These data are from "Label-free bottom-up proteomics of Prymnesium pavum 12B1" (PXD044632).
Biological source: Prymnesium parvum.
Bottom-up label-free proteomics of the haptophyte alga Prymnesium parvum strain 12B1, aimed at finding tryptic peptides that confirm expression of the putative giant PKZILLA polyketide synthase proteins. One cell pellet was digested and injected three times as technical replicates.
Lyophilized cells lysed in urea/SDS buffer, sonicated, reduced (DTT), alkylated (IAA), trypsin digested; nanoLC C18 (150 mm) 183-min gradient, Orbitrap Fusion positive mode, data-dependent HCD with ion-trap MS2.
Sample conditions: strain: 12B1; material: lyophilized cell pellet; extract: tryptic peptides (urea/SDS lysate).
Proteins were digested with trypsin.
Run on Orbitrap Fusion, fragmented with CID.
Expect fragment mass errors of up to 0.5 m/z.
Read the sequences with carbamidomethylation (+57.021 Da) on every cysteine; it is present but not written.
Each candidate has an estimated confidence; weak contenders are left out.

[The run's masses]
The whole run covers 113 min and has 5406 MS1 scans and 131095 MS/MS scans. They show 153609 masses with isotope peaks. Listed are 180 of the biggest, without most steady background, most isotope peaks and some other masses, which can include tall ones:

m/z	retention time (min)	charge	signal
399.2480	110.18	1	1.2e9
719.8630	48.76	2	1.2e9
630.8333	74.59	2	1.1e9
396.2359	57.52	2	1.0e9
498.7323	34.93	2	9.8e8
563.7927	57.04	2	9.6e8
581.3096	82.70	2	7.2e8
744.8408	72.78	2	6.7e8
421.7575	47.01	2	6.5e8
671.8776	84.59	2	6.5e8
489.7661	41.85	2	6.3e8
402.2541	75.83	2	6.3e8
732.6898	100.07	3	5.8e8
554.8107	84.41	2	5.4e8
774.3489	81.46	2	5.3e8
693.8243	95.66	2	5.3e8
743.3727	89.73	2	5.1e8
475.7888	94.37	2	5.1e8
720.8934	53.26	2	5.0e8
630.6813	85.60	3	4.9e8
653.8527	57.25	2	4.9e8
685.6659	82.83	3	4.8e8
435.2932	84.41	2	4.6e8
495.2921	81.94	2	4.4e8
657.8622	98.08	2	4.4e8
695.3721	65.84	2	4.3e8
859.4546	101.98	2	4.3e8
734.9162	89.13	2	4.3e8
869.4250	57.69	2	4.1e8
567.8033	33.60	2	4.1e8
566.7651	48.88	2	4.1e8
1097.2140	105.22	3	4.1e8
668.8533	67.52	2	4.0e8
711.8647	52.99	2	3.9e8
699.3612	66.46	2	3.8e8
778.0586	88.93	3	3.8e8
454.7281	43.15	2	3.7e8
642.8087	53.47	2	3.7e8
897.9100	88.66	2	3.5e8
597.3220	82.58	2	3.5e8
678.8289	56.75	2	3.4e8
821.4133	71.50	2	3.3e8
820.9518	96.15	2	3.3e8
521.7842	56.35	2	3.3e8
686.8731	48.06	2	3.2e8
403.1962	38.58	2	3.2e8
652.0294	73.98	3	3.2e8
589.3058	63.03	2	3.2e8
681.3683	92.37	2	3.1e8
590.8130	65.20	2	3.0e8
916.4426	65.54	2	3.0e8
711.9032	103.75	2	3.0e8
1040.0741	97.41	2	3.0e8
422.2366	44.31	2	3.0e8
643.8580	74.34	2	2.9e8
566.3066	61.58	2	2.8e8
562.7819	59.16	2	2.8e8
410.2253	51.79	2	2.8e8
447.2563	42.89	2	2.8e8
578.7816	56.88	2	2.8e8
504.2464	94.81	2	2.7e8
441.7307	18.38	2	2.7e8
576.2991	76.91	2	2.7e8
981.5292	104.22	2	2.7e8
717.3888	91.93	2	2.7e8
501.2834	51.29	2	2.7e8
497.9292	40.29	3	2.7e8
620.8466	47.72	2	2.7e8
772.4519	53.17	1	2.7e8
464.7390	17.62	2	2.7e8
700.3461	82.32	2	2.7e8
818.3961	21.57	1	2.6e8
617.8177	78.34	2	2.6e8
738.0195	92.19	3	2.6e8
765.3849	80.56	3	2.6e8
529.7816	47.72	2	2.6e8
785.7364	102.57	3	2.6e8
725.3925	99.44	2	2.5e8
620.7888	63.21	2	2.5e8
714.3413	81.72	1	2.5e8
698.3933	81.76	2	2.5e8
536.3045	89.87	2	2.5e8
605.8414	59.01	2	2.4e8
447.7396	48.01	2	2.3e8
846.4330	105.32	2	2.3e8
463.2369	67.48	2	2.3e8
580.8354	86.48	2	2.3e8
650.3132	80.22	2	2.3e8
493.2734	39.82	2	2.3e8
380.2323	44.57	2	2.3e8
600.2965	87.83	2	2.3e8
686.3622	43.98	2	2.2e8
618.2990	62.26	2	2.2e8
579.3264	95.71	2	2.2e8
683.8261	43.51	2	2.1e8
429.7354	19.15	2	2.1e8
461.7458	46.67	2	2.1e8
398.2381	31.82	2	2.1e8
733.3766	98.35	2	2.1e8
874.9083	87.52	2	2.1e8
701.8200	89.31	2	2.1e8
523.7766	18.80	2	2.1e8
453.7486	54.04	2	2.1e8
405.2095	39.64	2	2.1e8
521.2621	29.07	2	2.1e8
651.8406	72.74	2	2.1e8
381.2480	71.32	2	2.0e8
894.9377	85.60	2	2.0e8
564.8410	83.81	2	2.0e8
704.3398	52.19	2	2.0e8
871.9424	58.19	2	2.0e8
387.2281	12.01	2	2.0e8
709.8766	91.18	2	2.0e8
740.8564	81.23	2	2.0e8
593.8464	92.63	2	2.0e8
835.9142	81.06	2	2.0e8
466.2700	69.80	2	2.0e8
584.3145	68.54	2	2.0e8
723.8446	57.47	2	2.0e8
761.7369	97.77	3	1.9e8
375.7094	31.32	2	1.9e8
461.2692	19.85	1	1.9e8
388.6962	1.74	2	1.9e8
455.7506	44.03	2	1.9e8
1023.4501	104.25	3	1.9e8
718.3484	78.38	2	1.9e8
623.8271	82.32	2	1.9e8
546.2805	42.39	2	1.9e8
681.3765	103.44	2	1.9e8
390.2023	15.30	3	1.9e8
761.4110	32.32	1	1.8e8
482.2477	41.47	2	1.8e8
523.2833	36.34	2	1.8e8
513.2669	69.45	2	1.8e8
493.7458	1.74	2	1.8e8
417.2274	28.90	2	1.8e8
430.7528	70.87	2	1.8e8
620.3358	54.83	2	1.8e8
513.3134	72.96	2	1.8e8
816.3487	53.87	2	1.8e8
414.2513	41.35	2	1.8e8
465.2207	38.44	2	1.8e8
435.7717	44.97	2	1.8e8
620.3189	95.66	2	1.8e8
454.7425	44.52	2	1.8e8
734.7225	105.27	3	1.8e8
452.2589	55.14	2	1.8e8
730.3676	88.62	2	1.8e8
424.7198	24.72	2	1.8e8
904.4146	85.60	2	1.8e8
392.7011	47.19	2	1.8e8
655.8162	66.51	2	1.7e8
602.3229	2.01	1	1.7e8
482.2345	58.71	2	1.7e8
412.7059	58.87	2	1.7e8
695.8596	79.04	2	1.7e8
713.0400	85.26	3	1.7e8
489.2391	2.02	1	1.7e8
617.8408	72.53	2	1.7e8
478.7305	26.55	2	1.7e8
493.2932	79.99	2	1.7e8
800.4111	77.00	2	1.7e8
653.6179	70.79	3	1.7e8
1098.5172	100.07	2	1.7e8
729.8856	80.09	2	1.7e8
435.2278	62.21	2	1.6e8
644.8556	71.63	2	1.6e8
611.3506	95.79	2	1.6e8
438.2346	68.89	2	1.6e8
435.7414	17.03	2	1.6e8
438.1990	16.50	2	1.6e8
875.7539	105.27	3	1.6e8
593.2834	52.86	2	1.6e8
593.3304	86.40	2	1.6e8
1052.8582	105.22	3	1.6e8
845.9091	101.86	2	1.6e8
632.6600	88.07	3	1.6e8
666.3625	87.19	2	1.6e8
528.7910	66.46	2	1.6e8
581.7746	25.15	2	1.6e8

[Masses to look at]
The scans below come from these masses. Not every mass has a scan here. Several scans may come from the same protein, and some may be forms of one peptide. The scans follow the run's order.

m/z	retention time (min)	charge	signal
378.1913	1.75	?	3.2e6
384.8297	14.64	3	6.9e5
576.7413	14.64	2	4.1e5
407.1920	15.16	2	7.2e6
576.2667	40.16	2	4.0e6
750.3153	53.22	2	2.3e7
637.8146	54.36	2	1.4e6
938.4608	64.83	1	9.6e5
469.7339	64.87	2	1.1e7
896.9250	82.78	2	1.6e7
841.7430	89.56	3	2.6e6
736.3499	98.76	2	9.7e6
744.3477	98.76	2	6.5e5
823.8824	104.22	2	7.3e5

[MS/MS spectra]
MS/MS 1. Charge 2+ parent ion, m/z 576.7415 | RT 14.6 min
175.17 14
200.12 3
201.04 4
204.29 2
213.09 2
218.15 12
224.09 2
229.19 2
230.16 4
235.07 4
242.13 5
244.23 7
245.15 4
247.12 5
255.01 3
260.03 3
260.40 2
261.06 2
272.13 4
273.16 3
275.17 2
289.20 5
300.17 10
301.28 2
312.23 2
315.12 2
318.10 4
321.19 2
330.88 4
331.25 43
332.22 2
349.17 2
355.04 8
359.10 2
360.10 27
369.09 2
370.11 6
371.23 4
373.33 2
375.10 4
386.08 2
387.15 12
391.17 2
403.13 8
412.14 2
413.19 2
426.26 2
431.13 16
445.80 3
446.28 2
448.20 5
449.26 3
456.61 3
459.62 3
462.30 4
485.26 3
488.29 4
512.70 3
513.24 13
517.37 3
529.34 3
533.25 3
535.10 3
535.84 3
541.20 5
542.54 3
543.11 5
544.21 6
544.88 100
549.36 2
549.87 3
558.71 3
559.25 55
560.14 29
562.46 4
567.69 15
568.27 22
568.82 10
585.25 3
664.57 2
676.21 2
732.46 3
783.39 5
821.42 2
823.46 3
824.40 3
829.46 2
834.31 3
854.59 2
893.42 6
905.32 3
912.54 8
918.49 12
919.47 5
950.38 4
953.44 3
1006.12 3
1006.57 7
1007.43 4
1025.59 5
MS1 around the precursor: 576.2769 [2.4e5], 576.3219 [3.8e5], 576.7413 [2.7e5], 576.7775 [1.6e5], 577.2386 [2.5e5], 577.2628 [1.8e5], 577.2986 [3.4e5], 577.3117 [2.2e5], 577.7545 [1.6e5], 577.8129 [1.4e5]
Interpreted peaks:
218.15 → b2-17
235.07 → b2
403.13 → b3-18
431.13 → y4-17
567.69 → precursor-18^2+
732.46 → y6
834.31 → b6
905.32 → b7
918.49 → y7
919.47 → y7 isotope
1006.57 → b8
1007.43 → b8 isotope
Likeliest peptide: SM[+15.9949]WM[+15.9949]HEATK (confidence 0.90)

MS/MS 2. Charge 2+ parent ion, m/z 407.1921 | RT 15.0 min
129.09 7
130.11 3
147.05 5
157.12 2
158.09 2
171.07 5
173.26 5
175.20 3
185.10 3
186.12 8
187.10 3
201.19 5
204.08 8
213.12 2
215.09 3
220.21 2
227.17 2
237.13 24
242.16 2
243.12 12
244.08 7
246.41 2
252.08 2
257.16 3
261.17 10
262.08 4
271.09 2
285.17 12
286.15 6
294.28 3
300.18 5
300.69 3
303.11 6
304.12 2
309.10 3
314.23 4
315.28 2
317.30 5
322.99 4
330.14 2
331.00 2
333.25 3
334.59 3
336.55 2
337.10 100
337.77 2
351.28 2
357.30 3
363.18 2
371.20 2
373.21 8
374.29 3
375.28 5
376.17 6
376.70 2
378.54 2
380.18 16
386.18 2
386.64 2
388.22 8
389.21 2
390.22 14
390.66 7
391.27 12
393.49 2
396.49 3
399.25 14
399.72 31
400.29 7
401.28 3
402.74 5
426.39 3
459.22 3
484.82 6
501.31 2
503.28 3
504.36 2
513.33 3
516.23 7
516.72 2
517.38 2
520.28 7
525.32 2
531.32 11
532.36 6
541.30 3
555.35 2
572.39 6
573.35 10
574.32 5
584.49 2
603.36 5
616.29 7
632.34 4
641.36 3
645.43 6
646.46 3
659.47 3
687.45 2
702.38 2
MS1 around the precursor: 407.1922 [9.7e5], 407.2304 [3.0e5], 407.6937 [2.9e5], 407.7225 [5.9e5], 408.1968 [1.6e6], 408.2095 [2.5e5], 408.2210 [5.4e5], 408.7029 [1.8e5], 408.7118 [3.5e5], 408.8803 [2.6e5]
Interpreted peaks: nothing assigned
Likeliest peptide: no confident match

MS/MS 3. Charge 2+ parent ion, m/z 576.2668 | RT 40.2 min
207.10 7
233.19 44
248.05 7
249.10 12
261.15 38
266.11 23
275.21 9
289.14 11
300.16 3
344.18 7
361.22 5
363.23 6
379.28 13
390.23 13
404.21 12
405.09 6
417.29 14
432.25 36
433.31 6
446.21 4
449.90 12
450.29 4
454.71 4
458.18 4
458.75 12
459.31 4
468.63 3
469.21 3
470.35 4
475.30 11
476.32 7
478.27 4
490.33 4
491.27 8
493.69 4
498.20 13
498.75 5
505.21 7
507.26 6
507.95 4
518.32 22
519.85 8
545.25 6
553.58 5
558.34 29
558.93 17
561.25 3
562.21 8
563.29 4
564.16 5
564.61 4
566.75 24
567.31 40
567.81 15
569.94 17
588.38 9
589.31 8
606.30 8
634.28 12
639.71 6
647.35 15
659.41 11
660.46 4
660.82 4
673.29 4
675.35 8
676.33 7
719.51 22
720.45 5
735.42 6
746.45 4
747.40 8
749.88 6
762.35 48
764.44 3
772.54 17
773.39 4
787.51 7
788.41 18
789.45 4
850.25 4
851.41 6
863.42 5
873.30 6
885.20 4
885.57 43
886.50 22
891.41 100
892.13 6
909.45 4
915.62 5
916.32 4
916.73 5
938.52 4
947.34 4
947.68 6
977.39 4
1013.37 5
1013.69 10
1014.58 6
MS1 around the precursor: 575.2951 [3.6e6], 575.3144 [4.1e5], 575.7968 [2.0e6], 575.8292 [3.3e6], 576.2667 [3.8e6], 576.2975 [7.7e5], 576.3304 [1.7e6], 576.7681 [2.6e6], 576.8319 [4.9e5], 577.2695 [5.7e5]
Interpreted peaks:
233.19 → a2
261.15 → b2
289.14 → y2
390.23 → b3
417.29 → y3
505.21 → b4
518.32 → y4
567.31 → precursor-18^2+
634.28 → b5
647.35 → y5
735.42 → b6
762.35 → y6
863.42 → b7
891.41 → y7
977.39 → b8
Likeliest peptide: LFEDETQNR (confidence 0.99)

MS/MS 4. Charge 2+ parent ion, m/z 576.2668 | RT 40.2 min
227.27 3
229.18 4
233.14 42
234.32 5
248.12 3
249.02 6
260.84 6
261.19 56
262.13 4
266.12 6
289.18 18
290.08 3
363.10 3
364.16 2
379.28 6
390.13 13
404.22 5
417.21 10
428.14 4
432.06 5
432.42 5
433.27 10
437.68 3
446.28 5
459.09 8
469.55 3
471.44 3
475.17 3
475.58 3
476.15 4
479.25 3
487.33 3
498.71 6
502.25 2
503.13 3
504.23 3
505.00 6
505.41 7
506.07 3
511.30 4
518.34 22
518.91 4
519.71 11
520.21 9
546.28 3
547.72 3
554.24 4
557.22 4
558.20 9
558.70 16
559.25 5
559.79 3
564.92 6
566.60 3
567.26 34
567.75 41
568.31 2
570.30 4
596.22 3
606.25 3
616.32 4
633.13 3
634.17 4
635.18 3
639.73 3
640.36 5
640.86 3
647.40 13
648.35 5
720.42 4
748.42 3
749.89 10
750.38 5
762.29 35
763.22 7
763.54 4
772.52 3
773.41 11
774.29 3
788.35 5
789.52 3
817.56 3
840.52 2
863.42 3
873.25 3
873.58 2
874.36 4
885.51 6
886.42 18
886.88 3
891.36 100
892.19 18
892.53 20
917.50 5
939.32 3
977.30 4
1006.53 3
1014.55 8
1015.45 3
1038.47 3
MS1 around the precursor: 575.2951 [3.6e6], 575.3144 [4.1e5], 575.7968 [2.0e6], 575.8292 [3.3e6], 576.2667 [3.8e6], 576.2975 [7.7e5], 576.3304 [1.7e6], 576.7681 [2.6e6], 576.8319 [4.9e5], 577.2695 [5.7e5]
Same precursor as scan 3 and at about the same time. Shared peaks include that scan's b3, b7, y2, y3, y4, y5, y6 and y7.
Interpreted peaks:
233.14 → a2
261.19 → b2
289.18 → y2
390.13 → b3
417.21 → y3
487.33 → b4-18
518.34 → y4
519.71 → y8^2+
567.75 → precursor-18^2+
616.32 → b5-18
647.40 → y5
648.35 → y5 isotope
762.29 → y6
763.22 → y6 isotope
863.42 → b7
874.36 → y7-17
891.36 → y7
892.19 → y7 isotope
1038.47 → y8
Likeliest peptide: LFEDETQNR (confidence 0.99)

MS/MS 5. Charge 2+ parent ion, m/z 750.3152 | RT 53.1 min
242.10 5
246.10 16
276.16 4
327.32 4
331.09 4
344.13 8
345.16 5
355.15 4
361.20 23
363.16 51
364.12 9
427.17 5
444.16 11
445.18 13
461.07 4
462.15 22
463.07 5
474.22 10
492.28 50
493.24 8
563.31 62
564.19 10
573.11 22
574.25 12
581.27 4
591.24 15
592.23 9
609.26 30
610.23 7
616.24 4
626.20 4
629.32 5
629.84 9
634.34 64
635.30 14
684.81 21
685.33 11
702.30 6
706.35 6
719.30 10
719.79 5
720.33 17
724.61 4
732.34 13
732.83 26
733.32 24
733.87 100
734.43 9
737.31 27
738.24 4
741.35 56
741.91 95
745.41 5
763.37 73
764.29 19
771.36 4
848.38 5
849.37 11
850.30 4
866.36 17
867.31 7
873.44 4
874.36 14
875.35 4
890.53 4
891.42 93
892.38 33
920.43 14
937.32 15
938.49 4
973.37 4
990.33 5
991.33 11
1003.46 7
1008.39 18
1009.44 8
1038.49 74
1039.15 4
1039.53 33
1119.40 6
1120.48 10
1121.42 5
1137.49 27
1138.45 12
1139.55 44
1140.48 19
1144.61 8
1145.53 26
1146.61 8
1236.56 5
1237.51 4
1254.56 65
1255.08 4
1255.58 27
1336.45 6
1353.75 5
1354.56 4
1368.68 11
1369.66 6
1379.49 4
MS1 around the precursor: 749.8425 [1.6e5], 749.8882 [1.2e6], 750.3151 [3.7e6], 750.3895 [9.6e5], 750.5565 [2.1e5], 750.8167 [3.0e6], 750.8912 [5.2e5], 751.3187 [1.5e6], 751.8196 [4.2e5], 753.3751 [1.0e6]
Interpreted peaks:
246.10 → b2
276.16 → y2
344.13 → b3-17
361.20 → b3
363.16 → y3
364.12 → y3 isotope
444.16 → b4-18
445.18 → b4-17
462.15 → b4
463.07 → b4 isotope
474.22 → y4-18
492.28 → y4
493.24 → y4 isotope
563.31 → y5
564.19 → y5 isotope
581.27 → a5
591.24 → b5-18
609.26 → b5
610.23 → b5 isotope
616.24 → y6-18
634.34 → y6
635.30 → y6 isotope
684.81 → y12^2+
719.30 → b6-18
720.33 → b6-17
737.31 → b6
738.24 → b6 isotope
741.35 → precursor-18^2+
745.41 → y7-18
763.37 → y7
764.29 → y7 isotope
848.38 → b7-18
849.37 → b7-17
850.30 → b7-17 isotope
866.36 → b7
867.31 → b7 isotope
873.44 → y8-18
874.36 → y8-17
875.35 → y8-17 isotope
891.42 → y8
892.38 → y8 isotope
920.43 → b8-17
937.32 → b8
938.49 → b8 isotope
990.33 → b9-18
991.33 → b9-17
1008.39 → b9
1009.44 → b9 isotope
1038.49 → y9
1119.40 → b10-18
1120.48 → b10-17
1121.42 → b10-17 isotope
1137.49 → b10
1138.45 → b10 isotope
1139.55 → y10
1140.48 → y10 isotope
1236.56 → y11-18
1254.56 → y11
1336.45 → b12-17
1368.68 → y12
1369.66 → y12 isotope
Likeliest peptide: MNDTFQEAAESEK (confidence 0.99)

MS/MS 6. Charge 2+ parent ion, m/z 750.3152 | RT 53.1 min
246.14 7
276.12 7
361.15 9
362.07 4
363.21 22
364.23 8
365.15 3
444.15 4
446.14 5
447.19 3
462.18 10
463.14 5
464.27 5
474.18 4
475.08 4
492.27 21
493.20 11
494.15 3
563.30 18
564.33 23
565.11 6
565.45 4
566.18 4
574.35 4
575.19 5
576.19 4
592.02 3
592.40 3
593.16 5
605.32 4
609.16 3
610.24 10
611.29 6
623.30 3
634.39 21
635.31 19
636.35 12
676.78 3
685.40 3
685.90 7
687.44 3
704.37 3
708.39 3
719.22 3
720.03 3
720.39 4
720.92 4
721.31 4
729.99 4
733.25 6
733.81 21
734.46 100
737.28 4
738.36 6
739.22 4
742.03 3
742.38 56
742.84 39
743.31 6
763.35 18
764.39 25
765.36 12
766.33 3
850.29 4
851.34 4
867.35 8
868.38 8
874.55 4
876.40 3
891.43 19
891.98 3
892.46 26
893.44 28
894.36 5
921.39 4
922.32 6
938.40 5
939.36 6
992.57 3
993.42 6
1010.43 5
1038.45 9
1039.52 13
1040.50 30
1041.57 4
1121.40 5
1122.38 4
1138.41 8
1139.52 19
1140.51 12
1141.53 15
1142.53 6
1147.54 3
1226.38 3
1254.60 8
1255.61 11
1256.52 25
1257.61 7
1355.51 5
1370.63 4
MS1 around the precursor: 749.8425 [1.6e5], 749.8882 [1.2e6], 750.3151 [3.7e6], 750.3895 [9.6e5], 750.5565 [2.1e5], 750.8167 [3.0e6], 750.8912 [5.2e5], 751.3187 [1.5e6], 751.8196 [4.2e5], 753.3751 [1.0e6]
The same precursor as scan 5 and at about the same time. Shared peaks include scan 5's y4, y5, y6, y7, y8, y9, y10 and y11.
Interpreted peaks:
246.14 → b2
276.12 → y2
361.15 → b3
363.21 → y3
444.15 → b4-18
462.18 → b4
492.27 → y4
563.30 → y5
634.39 → y6
719.22 → b6-18
737.28 → b6
763.35 → y7
891.43 → y8
1038.45 → y9
1139.52 → y10
1140.51 → y10 isotope
1254.60 → y11
Likeliest peptide: MNDTFQEAAESEK (confidence 0.99)

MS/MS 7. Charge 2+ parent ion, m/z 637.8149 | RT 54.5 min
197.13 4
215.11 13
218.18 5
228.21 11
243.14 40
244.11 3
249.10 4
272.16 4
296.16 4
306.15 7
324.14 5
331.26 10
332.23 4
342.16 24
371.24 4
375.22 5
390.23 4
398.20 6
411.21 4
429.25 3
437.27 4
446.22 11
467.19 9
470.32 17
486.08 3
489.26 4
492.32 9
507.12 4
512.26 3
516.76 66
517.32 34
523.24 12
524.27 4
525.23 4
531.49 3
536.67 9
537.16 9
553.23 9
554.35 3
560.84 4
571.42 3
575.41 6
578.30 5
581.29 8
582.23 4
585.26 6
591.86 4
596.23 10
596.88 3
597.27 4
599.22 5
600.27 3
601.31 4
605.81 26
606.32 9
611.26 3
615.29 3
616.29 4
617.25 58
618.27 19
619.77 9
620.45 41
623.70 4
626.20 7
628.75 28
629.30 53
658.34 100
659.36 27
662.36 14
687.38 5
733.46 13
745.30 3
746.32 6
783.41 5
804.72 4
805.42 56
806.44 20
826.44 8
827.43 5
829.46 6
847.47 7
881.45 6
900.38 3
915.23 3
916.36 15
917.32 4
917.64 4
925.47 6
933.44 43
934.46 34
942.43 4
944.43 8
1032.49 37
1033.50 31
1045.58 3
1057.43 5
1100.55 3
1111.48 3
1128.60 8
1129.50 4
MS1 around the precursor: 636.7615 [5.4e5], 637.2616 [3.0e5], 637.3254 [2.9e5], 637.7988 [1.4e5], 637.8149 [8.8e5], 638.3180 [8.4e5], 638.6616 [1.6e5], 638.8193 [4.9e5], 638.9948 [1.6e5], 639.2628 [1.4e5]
Interpreted peaks:
215.11 → a2
218.18 → y2
243.14 → b2
324.14 → b3-18
331.26 → y3
342.16 → b3
429.25 → y4-17
446.22 → y4
467.19 → y8^2+
470.32 → b4
516.76 → y9^2+
581.29 → y10^2+
599.22 → b5-18
617.25 → b5
618.27 → b5 isotope
629.30 → precursor-18^2+
658.34 → y6
659.36 → y6 isotope
805.42 → y7
806.44 → y7 isotope
829.46 → b7
916.36 → y8-17 or a8
933.44 → y8
944.43 → b8
1032.49 → y9
1057.43 → b9
1100.55 → a10
1111.48 → b10-17
1128.60 → b10
1129.50 → b10 isotope
Likeliest peptide: LEVQM[+15.9949]PDDLAK (confidence 0.99)

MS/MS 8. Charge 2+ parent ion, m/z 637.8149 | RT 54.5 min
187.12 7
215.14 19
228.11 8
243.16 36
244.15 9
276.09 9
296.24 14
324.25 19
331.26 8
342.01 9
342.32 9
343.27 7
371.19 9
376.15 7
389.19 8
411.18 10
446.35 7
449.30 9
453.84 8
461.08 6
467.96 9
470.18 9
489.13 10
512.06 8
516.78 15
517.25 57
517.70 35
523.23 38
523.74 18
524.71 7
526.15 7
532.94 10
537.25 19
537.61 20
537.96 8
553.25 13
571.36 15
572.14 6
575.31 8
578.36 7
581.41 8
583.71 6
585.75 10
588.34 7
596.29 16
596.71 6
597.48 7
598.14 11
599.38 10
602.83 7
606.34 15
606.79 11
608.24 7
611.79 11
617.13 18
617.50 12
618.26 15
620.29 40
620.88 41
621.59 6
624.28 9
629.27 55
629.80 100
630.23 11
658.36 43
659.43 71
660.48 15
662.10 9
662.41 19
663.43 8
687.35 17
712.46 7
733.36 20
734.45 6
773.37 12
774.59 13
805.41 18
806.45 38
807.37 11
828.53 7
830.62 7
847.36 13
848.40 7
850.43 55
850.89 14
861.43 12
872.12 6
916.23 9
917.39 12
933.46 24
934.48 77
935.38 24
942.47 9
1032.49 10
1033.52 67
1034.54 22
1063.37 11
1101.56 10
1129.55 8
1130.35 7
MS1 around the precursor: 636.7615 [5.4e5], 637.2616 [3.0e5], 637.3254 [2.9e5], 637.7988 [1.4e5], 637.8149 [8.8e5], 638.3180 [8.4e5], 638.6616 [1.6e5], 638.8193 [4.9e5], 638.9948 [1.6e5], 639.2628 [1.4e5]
Same precursor as scan 7 and at about the same time. Shared peaks include scan 7's y3, y4, y6, y7, y8, y9, y9^2+ and y10^2+.
Interpreted peaks:
215.14 → a2
243.16 → b2
324.25 → b3-18
331.26 → y3
342.32 → b3
446.35 → y4
470.18 → b4
517.25 → y9^2+
581.41 → y10^2+
629.27 → precursor-18^2+
629.80 → precursor-17^2+
658.36 → y6
805.41 → y7
933.46 → y8
1032.49 → y9
Likeliest peptide: LEVQM[+15.9949]PDDLAK (confidence 0.90)

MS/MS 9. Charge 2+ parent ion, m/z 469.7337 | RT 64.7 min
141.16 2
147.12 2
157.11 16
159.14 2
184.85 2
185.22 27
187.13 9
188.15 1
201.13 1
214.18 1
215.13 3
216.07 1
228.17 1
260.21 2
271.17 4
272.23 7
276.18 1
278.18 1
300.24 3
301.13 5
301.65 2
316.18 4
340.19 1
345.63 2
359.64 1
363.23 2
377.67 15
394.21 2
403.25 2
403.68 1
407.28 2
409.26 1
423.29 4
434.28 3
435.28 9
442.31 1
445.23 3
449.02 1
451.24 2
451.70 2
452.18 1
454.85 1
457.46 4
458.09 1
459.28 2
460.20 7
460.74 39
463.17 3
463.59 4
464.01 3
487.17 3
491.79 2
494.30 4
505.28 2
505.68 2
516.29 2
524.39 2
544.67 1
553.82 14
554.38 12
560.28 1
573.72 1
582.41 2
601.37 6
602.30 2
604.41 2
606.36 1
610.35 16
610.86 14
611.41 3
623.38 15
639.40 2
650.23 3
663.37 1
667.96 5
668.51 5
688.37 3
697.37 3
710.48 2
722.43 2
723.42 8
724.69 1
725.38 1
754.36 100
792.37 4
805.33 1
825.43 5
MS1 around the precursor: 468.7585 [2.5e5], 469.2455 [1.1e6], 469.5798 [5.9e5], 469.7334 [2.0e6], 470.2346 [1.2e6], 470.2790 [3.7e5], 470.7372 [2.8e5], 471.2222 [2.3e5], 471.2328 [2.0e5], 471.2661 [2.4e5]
Interpreted peaks:
157.11 → a2
185.22 → b2
316.18 → b3
377.67 → y6^2+
423.29 → y3
434.28 → y7^2+
445.23 → b4
460.74 → precursor-18^2+
494.30 → y4
623.38 → y5
754.36 → y6
792.37 → b7
Likeliest peptide: ALMEAFEK (confidence 0.99)

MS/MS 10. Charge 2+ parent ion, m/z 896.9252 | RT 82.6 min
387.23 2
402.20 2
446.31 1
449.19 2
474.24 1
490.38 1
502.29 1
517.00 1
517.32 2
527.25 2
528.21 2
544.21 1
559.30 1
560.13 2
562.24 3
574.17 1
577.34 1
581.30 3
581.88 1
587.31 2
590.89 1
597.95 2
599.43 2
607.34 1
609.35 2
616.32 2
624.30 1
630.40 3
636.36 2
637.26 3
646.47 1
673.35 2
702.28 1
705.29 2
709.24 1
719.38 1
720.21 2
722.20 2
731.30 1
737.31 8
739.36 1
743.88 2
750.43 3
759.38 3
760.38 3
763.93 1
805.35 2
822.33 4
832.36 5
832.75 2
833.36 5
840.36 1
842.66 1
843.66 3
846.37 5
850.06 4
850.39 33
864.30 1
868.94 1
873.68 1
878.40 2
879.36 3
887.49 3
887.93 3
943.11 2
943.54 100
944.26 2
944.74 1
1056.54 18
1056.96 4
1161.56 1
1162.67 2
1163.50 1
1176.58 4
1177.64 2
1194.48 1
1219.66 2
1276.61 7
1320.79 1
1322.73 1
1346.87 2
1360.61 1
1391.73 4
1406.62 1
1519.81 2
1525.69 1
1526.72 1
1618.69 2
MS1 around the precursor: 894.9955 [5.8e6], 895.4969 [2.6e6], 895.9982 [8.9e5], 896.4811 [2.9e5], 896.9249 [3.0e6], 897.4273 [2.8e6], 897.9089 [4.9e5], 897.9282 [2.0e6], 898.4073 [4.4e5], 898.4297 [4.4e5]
Interpreted peaks:
630.40 → y5
737.31 → b6
759.38 → y6
822.33 → a7
832.36 → b7-18
833.36 → b7-17
846.37 → y7
850.39 → b7
887.93 → precursor-18^2+
943.54 → y8
1056.54 → y9
1219.66 → y10
1276.61 → y11
1391.73 → y12
1519.81 → y13
Likeliest peptide: LCQDGYIPSEQDVLR (confidence 0.99)

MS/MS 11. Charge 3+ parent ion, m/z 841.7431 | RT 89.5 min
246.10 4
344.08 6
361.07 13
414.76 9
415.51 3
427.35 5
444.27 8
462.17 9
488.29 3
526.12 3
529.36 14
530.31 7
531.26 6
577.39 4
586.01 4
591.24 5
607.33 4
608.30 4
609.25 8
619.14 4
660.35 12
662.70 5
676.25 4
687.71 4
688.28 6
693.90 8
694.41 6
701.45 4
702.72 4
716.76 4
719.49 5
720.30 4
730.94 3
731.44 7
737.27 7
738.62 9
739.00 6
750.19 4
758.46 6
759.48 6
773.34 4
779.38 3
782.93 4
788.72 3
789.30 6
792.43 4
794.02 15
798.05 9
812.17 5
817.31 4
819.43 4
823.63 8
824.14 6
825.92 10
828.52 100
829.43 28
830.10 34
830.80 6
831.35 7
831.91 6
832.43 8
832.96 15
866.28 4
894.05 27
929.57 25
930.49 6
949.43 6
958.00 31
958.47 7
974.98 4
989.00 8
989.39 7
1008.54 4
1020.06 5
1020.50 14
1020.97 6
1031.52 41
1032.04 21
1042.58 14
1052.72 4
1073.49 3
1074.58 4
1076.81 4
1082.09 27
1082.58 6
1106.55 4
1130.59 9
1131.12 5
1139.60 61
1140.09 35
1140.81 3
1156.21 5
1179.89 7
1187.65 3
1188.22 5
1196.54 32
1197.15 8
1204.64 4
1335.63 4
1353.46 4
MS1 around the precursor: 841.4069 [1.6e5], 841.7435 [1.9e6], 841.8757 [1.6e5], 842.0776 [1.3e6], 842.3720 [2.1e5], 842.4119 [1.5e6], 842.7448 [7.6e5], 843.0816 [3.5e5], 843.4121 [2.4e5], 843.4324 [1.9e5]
Compared with scan 5, this peptide measures about 1023.59 Da heavier. The peaks in common include that scan's b2, b3, b4, b5, b6, b7 and b9. Shifted by that mass, divided by the ion's charge: scan 5's y12^2+ to 1196.54 (y22^2+ here).
Interpreted peaks:
246.10 → b2
344.08 → b3-17
361.07 → b3
414.76 → y8^2+
462.17 → b4
586.01 → y11^2+
591.24 → b5-18
609.25 → b5
660.35 → y6
693.90 → y13^2+
731.44 → y7
737.27 → b6
758.46 → y14^2+
794.02 → y15^2+
798.05 → b14^2+
828.52 → y8
866.28 → b7
894.05 → y17^2+
929.57 → y9
930.49 → y9 isotope
958.00 → y18^2+
1008.54 → b9
1031.52 → y19^2+
1042.58 → y10
1082.09 → y20^2+
1130.59 → y21-18^2+
1139.60 → y21^2+
1196.54 → y22^2+
1353.46 → b12
Likeliest peptide: MNDTFQEAAESEKLTPATGELLK (confidence 0.99)

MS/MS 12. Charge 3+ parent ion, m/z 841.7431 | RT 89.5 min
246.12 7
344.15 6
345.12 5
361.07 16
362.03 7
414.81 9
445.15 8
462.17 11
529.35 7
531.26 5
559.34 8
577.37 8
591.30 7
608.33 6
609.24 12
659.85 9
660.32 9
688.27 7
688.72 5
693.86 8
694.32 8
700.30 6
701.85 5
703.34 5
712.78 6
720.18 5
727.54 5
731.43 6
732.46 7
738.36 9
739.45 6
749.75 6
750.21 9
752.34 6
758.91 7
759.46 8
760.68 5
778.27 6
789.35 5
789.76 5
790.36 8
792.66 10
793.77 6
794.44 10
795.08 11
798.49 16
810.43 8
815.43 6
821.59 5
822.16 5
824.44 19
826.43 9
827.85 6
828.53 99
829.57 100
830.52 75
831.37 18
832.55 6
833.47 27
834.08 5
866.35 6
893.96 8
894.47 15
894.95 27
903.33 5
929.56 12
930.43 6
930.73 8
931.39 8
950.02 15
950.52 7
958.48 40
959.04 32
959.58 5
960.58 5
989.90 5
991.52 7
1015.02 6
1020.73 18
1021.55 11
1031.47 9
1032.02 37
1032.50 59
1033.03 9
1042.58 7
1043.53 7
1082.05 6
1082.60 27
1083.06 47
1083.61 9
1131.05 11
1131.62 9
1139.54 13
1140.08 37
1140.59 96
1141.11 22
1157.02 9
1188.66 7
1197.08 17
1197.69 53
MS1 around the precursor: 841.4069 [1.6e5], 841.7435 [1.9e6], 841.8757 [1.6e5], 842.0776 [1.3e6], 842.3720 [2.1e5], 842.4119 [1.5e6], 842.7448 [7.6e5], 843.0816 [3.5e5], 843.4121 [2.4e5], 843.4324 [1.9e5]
The same precursor as scan 11 and at about the same time. The peaks in common include scan 11's y9, y10, y13^2+, y17^2+, y18^2+, y19^2+, y20^2+ and y21^2+.
Interpreted peaks:
246.12 → b2
344.15 → b3-17
361.07 → b3
414.81 → y8^2+
445.15 → b4-17
462.17 → b4
559.34 → y5
609.24 → b5
660.32 → y6
694.32 → y13^2+
731.43 → y7
828.53 → y8
829.57 → y16^2+
866.35 → b7
894.47 → y17^2+
929.56 → y9
930.43 → y9 isotope
958.48 → y18^2+
1032.02 → y19^2+
1042.58 → y10
1082.05 → y20^2+
1139.54 → y21^2+
1197.08 → y22^2+
Likeliest peptide: MNDTFQEAAESEKLTPATGELLK (confidence 0.99)

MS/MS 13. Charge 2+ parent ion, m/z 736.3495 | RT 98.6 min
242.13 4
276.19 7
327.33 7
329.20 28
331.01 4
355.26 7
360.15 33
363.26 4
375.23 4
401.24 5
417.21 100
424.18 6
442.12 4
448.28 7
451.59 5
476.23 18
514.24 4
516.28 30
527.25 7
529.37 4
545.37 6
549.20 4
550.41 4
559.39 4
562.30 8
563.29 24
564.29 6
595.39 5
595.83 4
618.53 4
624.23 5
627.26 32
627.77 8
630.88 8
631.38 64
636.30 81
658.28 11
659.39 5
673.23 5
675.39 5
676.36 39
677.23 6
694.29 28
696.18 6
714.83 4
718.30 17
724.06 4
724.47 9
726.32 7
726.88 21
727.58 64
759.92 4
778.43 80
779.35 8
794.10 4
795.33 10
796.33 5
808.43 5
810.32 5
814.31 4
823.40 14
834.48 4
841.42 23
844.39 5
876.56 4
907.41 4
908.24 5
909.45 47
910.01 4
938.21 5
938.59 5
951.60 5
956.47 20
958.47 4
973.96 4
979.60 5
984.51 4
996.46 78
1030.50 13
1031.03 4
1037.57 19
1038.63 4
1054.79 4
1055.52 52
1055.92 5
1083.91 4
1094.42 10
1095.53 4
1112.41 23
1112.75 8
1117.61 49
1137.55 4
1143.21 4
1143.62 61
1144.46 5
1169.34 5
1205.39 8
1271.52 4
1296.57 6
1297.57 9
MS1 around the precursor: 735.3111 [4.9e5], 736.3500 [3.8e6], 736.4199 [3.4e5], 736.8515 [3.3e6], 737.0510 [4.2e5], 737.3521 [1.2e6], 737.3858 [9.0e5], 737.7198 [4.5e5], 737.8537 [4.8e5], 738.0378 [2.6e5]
Interpreted peaks:
329.20 → b3
360.15 → y3
417.21 → y4
448.28 → a4
476.23 → b4
516.28 → y5
545.37 → b5-18
563.29 → b5
564.29 → b5 isotope
631.38 → y6
636.30 → y11^2+
676.36 → b6-18
694.29 → b6
727.58 → precursor-18^2+
778.43 → y7
779.35 → y7 isotope
823.40 → b7-18
841.42 → b7
909.45 → y8
956.47 → b8
996.46 → y9
1037.57 → b9-18
1038.63 → b9-18 isotope
1055.52 → b9
1094.42 → b10-18
1112.41 → b10
1143.62 → y10
1144.46 → y10 isotope
1271.52 → y11
1297.57 → b12
Likeliest peptide: SIQFSMFDVGGQR (confidence 0.99)

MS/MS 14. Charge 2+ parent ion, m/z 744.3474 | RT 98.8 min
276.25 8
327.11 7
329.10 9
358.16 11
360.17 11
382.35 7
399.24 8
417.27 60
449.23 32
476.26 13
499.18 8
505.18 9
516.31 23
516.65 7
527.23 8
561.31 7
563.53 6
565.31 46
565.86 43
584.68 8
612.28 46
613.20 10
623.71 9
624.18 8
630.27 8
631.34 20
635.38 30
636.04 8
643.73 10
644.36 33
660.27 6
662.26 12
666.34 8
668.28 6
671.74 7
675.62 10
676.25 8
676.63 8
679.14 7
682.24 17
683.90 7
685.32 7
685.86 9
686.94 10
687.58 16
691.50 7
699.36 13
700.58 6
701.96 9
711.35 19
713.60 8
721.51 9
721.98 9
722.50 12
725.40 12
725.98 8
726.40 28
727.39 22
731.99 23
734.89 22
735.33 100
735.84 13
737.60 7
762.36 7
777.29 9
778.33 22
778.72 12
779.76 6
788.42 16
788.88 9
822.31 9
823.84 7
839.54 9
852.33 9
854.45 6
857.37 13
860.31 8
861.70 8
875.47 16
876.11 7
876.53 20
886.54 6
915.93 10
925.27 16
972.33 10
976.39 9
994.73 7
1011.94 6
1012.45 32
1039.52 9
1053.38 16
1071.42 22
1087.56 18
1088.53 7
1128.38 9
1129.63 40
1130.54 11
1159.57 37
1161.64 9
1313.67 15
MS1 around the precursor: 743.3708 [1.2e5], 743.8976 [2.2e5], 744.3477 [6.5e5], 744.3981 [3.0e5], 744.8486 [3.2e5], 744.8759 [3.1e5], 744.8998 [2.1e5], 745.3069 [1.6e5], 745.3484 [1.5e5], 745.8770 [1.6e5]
Against scan 13, this peptide measures about 16.00 Da heavier. Recurring here: that scan's b3, b4, y3, y4, y5, y6 and y7. Moved by the same mass: scan 13's b7 to 857.37, b8 to 972.33, b9 to 1071.42, b12 to 1313.67, y9 to 1012.45.
Interpreted peaks:
329.10 → b3
360.17 → y3
399.24 → y4-18
417.27 → y4
476.26 → b4
516.31 → y5
631.34 → y6
644.36 → y11^2+
735.33 → precursor-18^2+
778.33 → y7
857.37 → b7
972.33 → b8
1012.45 → y9
1071.42 → b9
1159.57 → y10
1313.67 → b12
Likeliest peptide: SIQFSM[+15.9949]FDVGGQR (confidence 0.99)

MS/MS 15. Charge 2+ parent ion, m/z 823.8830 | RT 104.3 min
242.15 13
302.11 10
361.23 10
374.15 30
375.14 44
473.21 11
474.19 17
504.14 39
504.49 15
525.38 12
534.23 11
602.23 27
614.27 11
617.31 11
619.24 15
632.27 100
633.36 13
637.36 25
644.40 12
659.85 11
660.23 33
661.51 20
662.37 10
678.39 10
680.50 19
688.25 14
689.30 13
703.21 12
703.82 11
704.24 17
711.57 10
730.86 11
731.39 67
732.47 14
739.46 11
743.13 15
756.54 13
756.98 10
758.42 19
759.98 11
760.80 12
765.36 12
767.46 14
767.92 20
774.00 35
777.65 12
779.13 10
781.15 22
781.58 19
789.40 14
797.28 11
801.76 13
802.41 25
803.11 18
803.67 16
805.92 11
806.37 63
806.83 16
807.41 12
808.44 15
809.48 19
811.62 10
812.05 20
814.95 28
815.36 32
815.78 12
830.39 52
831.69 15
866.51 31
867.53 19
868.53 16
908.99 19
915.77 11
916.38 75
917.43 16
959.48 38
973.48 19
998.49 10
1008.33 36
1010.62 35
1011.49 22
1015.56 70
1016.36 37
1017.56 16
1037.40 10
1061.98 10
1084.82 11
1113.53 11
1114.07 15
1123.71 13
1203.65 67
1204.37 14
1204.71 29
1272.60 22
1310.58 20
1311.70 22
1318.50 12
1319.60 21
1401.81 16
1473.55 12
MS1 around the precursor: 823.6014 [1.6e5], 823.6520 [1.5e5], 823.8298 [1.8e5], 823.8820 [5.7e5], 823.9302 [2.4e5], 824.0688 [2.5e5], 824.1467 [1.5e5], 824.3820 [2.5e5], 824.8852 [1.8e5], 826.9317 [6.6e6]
Interpreted peaks:
242.15 → b3
375.14 → y3
504.14 → y4
614.27 → y5-18
632.27 → y5
633.36 → y5 isotope
659.85 → y11^2+
688.25 → b7
731.39 → y6
732.47 → y6 isotope
767.46 → y14^2+
814.95 → precursor-18^2+
830.39 → y7
916.38 → b9
917.43 → b9 isotope
959.48 → y8
1015.56 → b10
1016.36 → b10 isotope
1203.65 → y10
1272.60 → b12
1318.50 → y11
Likeliest peptide: [+42.0106]-AGASDPFEVVQEEAR (confidence 0.99)

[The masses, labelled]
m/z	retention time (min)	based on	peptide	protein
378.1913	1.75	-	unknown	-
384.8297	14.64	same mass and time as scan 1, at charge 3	SM[+15.9949]WM[+15.9949]HEATK	Uncharacterized protein (A0AB34JH07)
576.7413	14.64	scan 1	SM[+15.9949]WM[+15.9949]HEATK	Uncharacterized protein (A0AB34JH07)
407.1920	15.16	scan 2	unknown	-
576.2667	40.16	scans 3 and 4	LFEDETQNR	Uncharacterized protein (A0AB34JH07)
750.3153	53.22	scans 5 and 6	MNDTFQEAAESEK	Uncharacterized protein (A0AB34JH07)
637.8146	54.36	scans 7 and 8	LEVQM[+15.9949]PDDLAK	Uncharacterized protein (A0AB34JH07)
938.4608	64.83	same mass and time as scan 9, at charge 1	ALMEAFEK	Uncharacterized protein (A0AB34JH07)
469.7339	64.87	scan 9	ALMEAFEK	Uncharacterized protein (A0AB34JH07)
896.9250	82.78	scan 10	LCQDGYIPSEQDVLR	Uncharacterized protein (A0AB34JH07)
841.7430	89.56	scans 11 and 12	MNDTFQEAAESEKLTPATGELLK	Uncharacterized protein (A0AB34JH07)
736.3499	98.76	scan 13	SIQFSMFDVGGQR	Uncharacterized protein (A0AB34JH07)
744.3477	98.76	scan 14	SIQFSM[+15.9949]FDVGGQR	Uncharacterized protein (A0AB34JH07)
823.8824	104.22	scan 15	[+42.0106]-AGASDPFEVVQEEAR	t-SNARE coiled-coil homology domain-containing protein (A0AB34JH47)

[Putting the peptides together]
- Scans 1, 3, 4, 5, 6, 7, 8, 9, 10, 11, 12, 13 and 14: 8 peptides of Uncharacterized protein (AB1Y20_022712, A0AB34JH07). These scans cover residues 92-142, 167-181, 198-210 and 239-247 of its 357 residues.